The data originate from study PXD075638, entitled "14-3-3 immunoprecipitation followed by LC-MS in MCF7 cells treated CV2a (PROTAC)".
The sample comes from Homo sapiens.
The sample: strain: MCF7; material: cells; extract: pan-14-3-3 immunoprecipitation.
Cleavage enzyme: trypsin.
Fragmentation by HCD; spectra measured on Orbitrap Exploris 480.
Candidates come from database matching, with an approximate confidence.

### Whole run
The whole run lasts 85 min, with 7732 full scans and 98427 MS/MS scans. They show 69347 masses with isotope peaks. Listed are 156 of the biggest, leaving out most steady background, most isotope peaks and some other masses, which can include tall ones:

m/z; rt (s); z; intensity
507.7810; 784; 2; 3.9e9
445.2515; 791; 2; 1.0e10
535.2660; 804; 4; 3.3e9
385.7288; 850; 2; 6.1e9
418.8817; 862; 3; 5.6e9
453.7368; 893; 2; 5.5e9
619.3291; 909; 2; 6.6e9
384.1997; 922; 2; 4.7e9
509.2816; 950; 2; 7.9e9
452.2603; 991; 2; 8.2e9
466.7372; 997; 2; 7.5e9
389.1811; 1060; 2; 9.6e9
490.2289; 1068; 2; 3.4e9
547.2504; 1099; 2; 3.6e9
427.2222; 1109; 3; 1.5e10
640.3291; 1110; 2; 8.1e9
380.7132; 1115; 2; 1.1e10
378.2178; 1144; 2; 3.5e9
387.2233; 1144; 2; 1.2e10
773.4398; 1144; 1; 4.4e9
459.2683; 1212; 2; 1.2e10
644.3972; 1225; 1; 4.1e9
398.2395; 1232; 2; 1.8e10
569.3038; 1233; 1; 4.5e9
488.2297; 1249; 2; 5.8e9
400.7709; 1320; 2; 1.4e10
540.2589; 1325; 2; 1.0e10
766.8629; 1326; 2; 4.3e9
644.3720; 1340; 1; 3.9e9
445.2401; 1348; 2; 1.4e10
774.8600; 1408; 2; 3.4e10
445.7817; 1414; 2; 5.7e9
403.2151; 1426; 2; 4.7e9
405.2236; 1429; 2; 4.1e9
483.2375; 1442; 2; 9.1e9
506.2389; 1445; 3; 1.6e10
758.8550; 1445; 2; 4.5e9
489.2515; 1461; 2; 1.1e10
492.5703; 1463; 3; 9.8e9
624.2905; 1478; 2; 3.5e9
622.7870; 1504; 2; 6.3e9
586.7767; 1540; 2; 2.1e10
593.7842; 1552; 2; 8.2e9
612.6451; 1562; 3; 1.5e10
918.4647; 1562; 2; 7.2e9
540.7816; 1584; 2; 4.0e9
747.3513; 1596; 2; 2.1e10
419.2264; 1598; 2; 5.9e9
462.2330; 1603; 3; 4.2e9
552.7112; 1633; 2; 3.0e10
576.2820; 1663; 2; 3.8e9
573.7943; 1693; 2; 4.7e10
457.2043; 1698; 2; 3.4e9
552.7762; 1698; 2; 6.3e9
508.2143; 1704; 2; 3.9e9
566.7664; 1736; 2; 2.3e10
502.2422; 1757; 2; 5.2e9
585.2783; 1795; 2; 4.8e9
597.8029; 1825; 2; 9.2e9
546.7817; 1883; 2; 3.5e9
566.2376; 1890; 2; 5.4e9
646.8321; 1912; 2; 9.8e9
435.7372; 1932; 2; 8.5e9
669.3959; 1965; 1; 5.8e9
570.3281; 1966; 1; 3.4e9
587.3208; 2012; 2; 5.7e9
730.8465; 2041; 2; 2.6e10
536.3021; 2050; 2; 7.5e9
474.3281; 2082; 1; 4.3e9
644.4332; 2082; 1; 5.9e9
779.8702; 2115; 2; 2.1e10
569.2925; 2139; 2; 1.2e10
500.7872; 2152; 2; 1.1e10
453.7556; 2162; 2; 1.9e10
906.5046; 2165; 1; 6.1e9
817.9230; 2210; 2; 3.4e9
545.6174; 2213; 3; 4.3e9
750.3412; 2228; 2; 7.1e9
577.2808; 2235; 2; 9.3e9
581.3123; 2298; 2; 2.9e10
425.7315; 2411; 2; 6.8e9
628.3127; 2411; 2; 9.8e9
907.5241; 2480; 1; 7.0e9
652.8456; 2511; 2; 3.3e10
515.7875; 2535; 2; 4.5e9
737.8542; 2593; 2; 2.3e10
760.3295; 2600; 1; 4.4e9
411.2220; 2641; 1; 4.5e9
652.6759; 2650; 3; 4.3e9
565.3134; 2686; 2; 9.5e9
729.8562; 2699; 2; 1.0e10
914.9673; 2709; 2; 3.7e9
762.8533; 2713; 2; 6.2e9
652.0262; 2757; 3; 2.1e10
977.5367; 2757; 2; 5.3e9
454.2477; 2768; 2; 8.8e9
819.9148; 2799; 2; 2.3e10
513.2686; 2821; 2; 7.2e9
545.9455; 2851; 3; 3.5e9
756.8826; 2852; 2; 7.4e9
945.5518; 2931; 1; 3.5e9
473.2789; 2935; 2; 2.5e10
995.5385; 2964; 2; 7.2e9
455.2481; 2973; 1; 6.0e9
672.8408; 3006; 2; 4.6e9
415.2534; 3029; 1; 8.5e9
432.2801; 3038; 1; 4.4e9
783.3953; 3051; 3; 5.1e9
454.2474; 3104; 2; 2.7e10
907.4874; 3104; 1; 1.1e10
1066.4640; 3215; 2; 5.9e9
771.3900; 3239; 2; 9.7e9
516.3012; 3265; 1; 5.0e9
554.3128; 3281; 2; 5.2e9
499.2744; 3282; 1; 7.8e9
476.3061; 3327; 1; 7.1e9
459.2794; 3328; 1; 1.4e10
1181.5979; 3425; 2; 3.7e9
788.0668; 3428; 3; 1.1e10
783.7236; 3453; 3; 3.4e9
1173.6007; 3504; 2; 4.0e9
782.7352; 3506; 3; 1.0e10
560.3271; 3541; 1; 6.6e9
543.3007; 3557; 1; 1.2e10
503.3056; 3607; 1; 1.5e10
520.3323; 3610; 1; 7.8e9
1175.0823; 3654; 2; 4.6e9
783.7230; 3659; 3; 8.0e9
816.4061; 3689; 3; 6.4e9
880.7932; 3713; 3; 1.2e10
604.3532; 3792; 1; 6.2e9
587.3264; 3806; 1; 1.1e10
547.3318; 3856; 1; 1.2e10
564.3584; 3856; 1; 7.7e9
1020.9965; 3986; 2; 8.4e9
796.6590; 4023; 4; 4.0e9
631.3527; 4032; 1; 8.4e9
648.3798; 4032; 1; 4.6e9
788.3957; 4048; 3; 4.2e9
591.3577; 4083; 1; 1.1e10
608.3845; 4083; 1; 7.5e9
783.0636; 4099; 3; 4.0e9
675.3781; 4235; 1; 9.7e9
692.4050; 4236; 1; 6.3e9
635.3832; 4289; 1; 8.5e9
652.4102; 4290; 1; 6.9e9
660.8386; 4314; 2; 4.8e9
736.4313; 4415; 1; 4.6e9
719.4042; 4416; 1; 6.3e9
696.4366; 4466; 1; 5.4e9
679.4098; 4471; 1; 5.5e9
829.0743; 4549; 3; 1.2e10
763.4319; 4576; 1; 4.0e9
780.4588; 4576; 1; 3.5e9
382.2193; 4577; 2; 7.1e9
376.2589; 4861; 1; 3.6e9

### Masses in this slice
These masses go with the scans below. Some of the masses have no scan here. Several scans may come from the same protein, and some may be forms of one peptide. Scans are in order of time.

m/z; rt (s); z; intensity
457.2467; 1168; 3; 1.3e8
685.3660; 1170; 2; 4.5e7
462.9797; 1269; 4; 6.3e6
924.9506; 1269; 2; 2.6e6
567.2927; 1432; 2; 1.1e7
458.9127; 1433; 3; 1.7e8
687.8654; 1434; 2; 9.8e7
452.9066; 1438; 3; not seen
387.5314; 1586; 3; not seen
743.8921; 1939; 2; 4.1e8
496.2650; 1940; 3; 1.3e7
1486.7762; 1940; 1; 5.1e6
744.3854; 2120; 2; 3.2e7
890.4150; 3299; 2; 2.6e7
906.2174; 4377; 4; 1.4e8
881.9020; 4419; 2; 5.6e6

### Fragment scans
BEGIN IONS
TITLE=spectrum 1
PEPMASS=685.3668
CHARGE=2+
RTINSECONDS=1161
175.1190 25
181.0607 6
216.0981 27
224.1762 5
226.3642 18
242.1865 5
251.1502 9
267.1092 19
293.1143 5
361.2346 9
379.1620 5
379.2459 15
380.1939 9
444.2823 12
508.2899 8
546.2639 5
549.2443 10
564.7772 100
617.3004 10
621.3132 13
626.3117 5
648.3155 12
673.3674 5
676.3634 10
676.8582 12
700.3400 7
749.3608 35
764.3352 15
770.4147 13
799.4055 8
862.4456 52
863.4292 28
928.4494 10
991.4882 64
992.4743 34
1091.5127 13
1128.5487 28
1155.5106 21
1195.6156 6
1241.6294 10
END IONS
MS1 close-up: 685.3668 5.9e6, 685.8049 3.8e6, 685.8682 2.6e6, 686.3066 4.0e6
Peak labels: 175.1190 [y1+], 549.2443 [y4+], 648.3155 [y5+], 749.3608 [y6+], 862.4456 [y7+], 991.4882 [y8+], 1128.5487 [y9+], 564.7772 [y9++], 1241.6294 [y10+], 621.3132 [y10++], 242.1865 [b2+], 379.2459 [b3+], 508.2899 [b4+], 1195.6156 [b10+], 224.1762 [b2-H2O+], 361.2346 [b3-H2O+], 676.3634 [prec-H2O++], 676.8582 [prec-NH3++], 251.1502 [internal LH], 267.1092 [internal HE], 380.1939 [internal LHE]
Best hit: KLHELTVMQDR 0.99
From: Kinesin-1 heavy chain (KIF5B, P33176)
Probable co-eluting peptide: SQYEVM(ox)AEQNR, 2+, precursor 685.80. Ions: 216.0981 [b2+], 379.1620 [b3+], 546.2639 [y4+], 617.3004 [y5+], 764.3352 [y6+], 1155.5106 [y9+]

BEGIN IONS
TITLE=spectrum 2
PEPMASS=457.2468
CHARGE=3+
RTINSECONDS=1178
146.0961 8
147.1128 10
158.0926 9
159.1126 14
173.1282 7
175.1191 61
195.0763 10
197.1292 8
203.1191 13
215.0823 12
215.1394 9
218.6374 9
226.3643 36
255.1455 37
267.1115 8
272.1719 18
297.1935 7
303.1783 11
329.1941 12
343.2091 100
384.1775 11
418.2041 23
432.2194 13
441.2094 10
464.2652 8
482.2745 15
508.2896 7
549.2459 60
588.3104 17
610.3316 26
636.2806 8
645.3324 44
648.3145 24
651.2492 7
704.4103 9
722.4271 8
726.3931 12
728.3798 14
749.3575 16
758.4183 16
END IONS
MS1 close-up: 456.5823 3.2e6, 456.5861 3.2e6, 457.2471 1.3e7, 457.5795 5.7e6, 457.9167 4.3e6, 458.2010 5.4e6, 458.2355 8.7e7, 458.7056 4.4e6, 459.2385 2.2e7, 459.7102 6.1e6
Same neutral mass as scan 1, in a different charge state and at about the same time. Shared peaks include that scan's b4+, y1+, y4+, y5+ and y6+.
Peak labels: 175.1191 [y1+], 418.2041 [y3+], 549.2459 [y4+], 648.3145 [y5+], 749.3575 [y6+], 508.2896 [b4+], 722.4271 [b6+], 158.0926 [y1-NH3+], 704.4103 [b6-H2O+]
Best hit: KLHELTVMQDR 0.99
From: Kinesin-1 heavy chain (KIF5B, P33176)

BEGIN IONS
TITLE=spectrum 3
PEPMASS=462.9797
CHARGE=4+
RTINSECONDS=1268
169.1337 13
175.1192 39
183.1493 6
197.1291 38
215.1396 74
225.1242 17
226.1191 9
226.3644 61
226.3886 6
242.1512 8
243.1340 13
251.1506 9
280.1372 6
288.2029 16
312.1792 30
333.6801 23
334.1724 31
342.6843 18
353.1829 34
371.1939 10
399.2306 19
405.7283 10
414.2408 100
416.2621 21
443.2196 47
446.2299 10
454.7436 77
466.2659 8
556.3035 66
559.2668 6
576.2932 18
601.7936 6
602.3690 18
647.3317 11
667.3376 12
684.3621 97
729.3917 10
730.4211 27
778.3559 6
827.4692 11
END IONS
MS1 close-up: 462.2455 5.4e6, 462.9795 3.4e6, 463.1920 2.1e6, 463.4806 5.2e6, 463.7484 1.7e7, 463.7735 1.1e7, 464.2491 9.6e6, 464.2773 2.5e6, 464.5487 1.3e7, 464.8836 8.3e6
Peak labels: 175.1192 [y1+], 288.2029 [y2+], 416.2621 [y3+], 576.2932 [y4+], 647.3317 [y5+], 601.7936 [b10++], 559.2668 [y4-NH3+], 280.1372 [y4-NH3++]
Best hit: KMEENEKELAAC(cam)QLR 0.90
From: Kinesin-1 heavy chain (KIF5B, P33176)
Probable co-eluting peptide: EIQLMHR, 2+, precursor 463.75. Ions: 243.1340 [b2+], 312.1792 [y2+], 371.1939 [b3+], 443.2196 [y3+], 556.3035 [y4+], 684.3621 [y5+]

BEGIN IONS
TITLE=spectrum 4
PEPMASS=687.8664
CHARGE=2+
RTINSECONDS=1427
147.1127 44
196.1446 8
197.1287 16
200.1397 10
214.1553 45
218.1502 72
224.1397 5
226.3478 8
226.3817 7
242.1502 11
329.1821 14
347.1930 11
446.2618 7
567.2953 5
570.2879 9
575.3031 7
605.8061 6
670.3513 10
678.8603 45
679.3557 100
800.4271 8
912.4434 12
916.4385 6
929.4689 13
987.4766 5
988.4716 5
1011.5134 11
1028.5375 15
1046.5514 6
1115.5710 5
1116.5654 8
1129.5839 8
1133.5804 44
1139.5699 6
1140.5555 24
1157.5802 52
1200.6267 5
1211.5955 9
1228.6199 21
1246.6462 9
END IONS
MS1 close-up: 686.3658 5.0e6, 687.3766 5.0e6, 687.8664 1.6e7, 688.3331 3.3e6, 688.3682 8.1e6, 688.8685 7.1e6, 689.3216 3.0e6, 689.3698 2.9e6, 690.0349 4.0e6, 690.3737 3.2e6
Peak labels: 147.1127 [y1+], 218.1502 [y2+], 347.1930 [y3+], 446.2618 [y4+], 575.3031 [y5+], 1046.5514 [y9+], 1133.5804 [y10+], 567.2953 [y10++], 242.1502 [b2+], 329.1821 [b3+], 800.4271 [b7+], 929.4689 [b8+], 1028.5375 [b9+], 1157.5802 [b10+], 1228.6199 [b11+], 200.1397 [y2-H2O+], 1115.5710 [y10-H2O+], 224.1397 [b2-H2O+], 912.4434 [b8-NH3+], 1011.5134 [b9-NH3+], 1139.5699 [b10-H2O+], 1140.5555 [b10-NH3+], 570.2879 [b10-H2O++], 1211.5955 [b11-NH3+], 605.8061 [b11-H2O++], 214.1553 [a2+], 1129.5839 [a10+], 1200.6267 [a11+], 678.8603 [prec-H2O++], 679.3557 [prec-NH3++]
Best hit: QISSLRDEVEAK 0.99
From: Kinesin-1 heavy chain (KIF5B, P33176)

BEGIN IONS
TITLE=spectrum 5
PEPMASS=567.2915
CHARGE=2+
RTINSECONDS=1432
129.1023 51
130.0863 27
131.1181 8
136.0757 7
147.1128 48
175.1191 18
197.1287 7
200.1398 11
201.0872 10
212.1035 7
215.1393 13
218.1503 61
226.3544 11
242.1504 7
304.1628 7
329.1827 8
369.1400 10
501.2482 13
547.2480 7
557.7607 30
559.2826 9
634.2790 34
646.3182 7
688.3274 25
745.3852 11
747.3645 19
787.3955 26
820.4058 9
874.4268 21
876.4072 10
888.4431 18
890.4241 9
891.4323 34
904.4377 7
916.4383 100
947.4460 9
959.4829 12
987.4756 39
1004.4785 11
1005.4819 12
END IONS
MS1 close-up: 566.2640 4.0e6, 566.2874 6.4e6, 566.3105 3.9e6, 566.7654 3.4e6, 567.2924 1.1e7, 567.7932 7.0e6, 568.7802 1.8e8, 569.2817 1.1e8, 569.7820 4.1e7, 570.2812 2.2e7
Against scan 4, this peptide measures about 241.15 Da lighter. Shared peaks include that scan's y1+ and y2+. Moved by the same mass: that scan's b7+ to 559.2826 (b5+ here), b8+ to 688.3274 (b6+ here), b9+ to 787.3955 (b7+ here), b10+ to 916.4383 (b8+ here), b11+ to 987.4756 (b9+ here).
Peak labels: 147.1128 [y1+], 218.1503 [y2+], 559.2826 [b5+], 688.3274 [b6+], 787.3955 [b7+], 916.4383 [b8+], 987.4756 [b9+], 129.1023 [y1-H2O+], 130.0863 [y1-NH3+], 200.1398 [y2-H2O+], 329.1827 [y3-H2O+], 888.4431 [a8+], 959.4829 [a9+], 201.0872 [internal EA]
Best hit: SSLRDEVEAK 0.99
From: Kinesin-1 heavy chain (KIF5B, P33176)

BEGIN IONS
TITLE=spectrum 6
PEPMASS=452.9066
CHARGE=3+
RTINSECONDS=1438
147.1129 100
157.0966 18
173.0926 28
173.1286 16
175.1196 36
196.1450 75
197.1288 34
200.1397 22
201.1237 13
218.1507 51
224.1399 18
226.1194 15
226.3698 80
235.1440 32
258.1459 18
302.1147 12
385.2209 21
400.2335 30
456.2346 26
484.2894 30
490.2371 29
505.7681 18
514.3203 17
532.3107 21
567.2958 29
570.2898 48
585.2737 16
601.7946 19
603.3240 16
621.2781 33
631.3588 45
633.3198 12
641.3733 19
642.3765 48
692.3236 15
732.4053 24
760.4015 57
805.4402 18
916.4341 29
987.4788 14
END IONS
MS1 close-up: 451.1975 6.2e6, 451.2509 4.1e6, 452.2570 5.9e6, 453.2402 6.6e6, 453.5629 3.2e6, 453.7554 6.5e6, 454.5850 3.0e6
Peak labels: 147.1129 [y1+], 218.1507 [y2+], 456.2346 [b8++], 505.7681 [b9++], 570.2898 [b10++], 200.1397 [y2-H2O+], 201.1237 [y2-NH3+], 224.1399 [b2-H2O+], 385.2209 [internal LRD]
Best hit: QIS(-h2o)SLRDEVEAK 0.10; alternatively QISS(-h2o)LRDEVEAK 0.10; alternatively QISSLRD(-h2o)EVEAK 0.05; alternatively other 0.75
From: Kinesin-1 heavy chain (KIF5B, P33176), if the peptide is right

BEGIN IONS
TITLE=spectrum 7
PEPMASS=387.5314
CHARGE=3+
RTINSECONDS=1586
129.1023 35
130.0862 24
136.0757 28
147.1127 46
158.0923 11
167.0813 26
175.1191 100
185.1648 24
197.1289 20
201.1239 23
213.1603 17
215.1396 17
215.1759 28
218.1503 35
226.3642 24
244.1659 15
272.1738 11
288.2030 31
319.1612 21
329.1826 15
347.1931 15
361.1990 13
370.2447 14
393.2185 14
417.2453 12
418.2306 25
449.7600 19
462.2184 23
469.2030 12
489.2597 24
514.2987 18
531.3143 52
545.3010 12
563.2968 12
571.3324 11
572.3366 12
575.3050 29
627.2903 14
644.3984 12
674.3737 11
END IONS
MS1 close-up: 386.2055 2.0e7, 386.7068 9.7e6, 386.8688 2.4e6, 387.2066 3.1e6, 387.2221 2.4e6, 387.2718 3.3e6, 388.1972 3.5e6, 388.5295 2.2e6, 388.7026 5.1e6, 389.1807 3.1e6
Peak labels: 147.1127 [y1+], 218.1503 [y2+], 347.1931 [y3+], 462.2184 [y4+], 575.3050 [y5+], 674.3737 [y6+], 129.1023 [y1-H2O+], 130.0862 [y1-NH3+], 201.1239 [y2-NH3+], 329.1826 [y3-H2O+], 469.2030 [b6-H2O+]
Best hit: TGAEGAVLDEAK 0.99
From: Kinesin-1 heavy chain (KIF5B, P33176) (or a close relative)

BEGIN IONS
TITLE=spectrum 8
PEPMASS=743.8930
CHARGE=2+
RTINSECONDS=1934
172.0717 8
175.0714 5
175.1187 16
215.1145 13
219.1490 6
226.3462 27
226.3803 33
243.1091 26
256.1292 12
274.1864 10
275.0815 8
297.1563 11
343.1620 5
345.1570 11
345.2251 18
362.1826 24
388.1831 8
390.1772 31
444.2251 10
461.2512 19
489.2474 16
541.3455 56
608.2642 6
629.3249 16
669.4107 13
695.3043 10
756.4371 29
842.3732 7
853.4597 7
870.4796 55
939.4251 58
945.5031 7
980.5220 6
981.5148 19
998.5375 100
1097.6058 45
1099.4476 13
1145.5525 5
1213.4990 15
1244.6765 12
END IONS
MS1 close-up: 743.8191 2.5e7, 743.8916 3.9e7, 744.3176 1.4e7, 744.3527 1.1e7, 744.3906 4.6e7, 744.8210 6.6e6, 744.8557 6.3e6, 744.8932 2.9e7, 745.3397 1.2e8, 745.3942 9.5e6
Peak labels: 175.1187 [y1+], 274.1864 [y2+], 345.2251 [y3+], 541.3455 [y5+], 669.4107 [y6+], 756.4371 [y7+], 870.4796 [y8+], 998.5375 [y9+], 1097.6058 [y10+], 1244.6765 [y11+], 172.0717 [b3+], 243.1091 [b4+], 390.1772 [b5+], 489.2474 [b6+], 853.4597 [y8-NH3+], 980.5220 [y9-H2O+], 981.5148 [y9-NH3+], 215.1145 [a4+], 362.1826 [a5+], 461.2512 [a6+]
Best hit: GGGAFVQNSQPVAVR 0.99
From: Kinesin-1 heavy chain (KIF5B, P33176)
Probable co-eluting peptide: SSVNC(cam)PFSSQDMK, 2+, precursor 743.82. Ions: 175.0714 [b2+], 388.1831 [b4+], 695.3043 [y6+], 842.3732 [y7+], 939.4251 [y8+], 1099.4476 [y9+], 1213.4990 [y10+]

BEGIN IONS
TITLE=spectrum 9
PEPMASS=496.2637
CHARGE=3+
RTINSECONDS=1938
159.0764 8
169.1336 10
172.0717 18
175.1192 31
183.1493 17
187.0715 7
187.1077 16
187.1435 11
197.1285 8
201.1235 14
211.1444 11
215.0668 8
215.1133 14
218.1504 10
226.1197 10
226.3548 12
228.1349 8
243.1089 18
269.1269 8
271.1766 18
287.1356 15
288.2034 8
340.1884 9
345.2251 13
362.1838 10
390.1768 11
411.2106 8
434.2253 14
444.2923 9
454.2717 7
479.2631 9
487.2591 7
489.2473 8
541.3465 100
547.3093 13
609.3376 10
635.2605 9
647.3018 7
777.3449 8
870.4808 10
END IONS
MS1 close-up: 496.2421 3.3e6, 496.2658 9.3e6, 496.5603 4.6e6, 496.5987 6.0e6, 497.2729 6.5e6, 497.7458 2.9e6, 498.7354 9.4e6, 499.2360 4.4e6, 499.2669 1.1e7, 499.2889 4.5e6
The same neutral mass as scan 8, at another charge and at about the same time. Shared peaks include that scan's b3+, b4+, b5+, b6+, y1+, y3+, y5+ and y8+.
Peak labels: 175.1192 [y1+], 345.2251 [y3+], 444.2923 [y4+], 541.3465 [y5+], 271.1766 [y5++], 870.4808 [y8+], 172.0717 [b3+], 243.1089 [b4+], 390.1768 [b5+], 489.2473 [b6+], 215.1133 [a4+], 362.1838 [a5+], 169.1336 [internal PV-CO], 197.1285 [internal PV], 226.1197 [internal QP], 228.1349 [internal VQ]
Best hit: GGGAFVQNSQPVAVR 0.99
From: Kinesin-1 heavy chain (KIF5B, P33176)

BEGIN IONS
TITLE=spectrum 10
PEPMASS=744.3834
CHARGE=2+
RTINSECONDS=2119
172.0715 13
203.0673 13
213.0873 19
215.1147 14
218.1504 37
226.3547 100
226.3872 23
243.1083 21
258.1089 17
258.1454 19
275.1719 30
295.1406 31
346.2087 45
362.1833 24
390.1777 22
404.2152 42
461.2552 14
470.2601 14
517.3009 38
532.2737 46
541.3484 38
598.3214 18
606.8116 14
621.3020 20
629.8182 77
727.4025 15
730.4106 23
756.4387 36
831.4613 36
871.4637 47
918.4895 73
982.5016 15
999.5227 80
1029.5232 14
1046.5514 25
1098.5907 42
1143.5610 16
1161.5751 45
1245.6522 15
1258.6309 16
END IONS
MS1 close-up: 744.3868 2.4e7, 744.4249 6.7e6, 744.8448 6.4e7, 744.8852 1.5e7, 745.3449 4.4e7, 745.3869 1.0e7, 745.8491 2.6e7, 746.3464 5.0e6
Against scan 8, the neutral mass is about 0.98 Da heavier. Shared peaks include that scan's b3+, b4+, b5+, y5+ and y7+. Shifted by that mass: scan 8's y8+ to 871.4637, y9+ to 999.5227, y10+ to 1098.5907, y11+ to 1245.6522.
Peak labels: 541.3484 [y5+], 756.4387 [y7+], 871.4637 [y8+], 999.5227 [y9+], 1098.5907 [y10+], 1245.6522 [y11+], 172.0715 [b3+], 243.1083 [b4+], 390.1777 [b5+], 982.5016 [y9-NH3+], 215.1147 [a4+], 362.1833 [a5+]
Best hit: GGGAFVQN(deam)SQPVAVR 0.99
From: Kinesin-1 heavy chain (KIF5B, P33176)

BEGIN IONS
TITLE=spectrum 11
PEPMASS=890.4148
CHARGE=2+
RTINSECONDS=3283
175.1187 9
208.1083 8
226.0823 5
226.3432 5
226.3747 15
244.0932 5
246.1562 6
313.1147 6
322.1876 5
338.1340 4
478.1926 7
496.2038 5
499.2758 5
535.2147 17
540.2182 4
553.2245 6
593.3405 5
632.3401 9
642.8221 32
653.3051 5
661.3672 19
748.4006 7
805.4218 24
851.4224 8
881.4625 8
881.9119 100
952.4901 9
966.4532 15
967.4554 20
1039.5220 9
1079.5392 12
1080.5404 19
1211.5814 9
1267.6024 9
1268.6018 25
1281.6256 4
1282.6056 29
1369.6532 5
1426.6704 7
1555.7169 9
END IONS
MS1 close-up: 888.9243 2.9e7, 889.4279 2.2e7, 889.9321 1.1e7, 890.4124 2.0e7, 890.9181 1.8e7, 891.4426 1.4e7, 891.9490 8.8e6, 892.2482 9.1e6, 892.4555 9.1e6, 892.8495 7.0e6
Peak labels: 175.1187 [y1+], 246.1562 [y2+], 593.3405 [y5+], 851.4224 [y7+], 966.4532 [y8+], 1079.5392 [y9+], 1267.6024 [y11+], 208.1083 [b2-H2O+], 338.1340 [b3-NH3+], 496.2038 [b5-NH3+], 553.2245 [b6-NH3+], 881.9119 [prec-NH3++]
Best hit: QPEGTGMIDEEFTVAR 0.90
From: Kinesin-1 heavy chain (KIF5B, P33176)

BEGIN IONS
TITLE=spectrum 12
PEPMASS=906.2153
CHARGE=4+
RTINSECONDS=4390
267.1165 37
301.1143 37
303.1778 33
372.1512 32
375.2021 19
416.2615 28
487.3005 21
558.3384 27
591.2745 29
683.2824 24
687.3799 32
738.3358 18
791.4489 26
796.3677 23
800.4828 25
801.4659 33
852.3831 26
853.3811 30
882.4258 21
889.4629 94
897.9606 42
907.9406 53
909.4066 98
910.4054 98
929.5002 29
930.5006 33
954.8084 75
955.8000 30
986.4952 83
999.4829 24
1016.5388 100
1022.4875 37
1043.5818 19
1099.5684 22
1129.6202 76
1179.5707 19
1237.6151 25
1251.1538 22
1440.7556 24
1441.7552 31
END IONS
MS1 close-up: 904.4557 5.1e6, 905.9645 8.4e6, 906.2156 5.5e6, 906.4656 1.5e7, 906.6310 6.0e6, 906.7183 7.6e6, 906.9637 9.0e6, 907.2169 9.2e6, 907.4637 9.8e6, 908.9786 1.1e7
Peak labels: 375.2021 [y3+], 591.2745 [y5+], 738.3358 [y6+], 852.3831 [y7+], 909.4066 [y8+], 1022.4875 [y9+], 986.4952 [b18-H2O++], 853.3811 [y7+ isotope], 910.4054 [y8+ isotope]
Best hit: ANLEAFTVDKDITLTNDKPATAIGVIGNFTDAER with an M+1 precursor 0.15; alternatively AN(deam)LEAFTVDKDITLTNDKPATAIGVIGNFTDAER 0.15; alternatively ANLEAFTVDKDITLTN(deam)DKPATAIGVIGNFTDAER 0.10; alternatively other 0.60
From: Kinesin-1 heavy chain (KIF5B, P33176), if the peptide is right

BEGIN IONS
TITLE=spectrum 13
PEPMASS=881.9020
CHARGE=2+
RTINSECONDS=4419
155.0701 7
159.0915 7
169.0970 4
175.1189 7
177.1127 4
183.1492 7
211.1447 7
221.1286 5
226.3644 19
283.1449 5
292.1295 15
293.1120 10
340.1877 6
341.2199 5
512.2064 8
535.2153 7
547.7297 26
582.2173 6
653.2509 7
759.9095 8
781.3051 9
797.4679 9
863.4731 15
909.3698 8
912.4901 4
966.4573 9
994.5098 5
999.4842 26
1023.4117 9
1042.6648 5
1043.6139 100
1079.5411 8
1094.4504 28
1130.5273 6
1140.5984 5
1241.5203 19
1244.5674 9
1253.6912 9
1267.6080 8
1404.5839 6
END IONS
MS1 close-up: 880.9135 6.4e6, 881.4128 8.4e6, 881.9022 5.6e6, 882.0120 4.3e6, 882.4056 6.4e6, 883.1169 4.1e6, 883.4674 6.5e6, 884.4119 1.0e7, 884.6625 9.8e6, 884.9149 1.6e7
Against scan 11, the neutral mass is about 17.03 Da lighter. Recurring here: scan 11's y1+, y8+, y9+ and y11+.
Peak labels: 175.1189 [y1+], 966.4573 [y8+], 1079.5411 [y9+], 1267.6080 [y11+], 535.2153 [b6-H2O+], 1023.4117 [b10-H2O+]
Best hit: (pyro)-QPEGTGMIDEEFTVAR 0.90
From: Kinesin-1 heavy chain (KIF5B, P33176)

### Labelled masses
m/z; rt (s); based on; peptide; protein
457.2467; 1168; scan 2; KLHELTVMQDR; KIF5B
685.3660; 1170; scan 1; KLHELTVMQDR; KIF5B
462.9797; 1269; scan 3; KMEENEKELAAC(cam)QLR; KIF5B
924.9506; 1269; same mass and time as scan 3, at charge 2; KMEENEKELAAC(cam)QLR; KIF5B
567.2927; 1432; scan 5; SSLRDEVEAK; KIF5B
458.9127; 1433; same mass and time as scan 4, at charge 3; QISSLRDEVEAK; KIF5B
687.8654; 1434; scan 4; QISSLRDEVEAK; KIF5B
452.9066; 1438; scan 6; QIS(-h2o)SLRDEVEAK (only a guess); KIF5B, if the peptide is right
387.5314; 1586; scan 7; TGAEGAVLDEAK; KIF5B (or a close relative)
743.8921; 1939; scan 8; GGGAFVQNSQPVAVR; KIF5B
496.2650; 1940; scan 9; GGGAFVQNSQPVAVR; KIF5B
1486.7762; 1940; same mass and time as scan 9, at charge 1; GGGAFVQNSQPVAVR; KIF5B
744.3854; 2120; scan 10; GGGAFVQN(deam)SQPVAVR; KIF5B
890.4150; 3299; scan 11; QPEGTGMIDEEFTVAR; KIF5B
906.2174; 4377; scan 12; ANLEAFTVDKDITLTNDKPATAIGVIGNFTDAER with an M+1 precursor (only a guess); KIF5B, if the peptide is right
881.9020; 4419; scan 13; (pyro)-QPEGTGMIDEEFTVAR; KIF5B

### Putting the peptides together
- Scans 1, 2, 3, 4, 5, 7, 8, 9, 10, 11 and 13: 7 peptides of Kinesin-1 heavy chain (KIF5B, P33176). These scans cover residues 241-252, 576-591, 621-635, 715-726, 764-774 and 942-956 of its 963 residues. 1 of the peptides could also come from a close relative. Scans 6 and 12 may belong here too.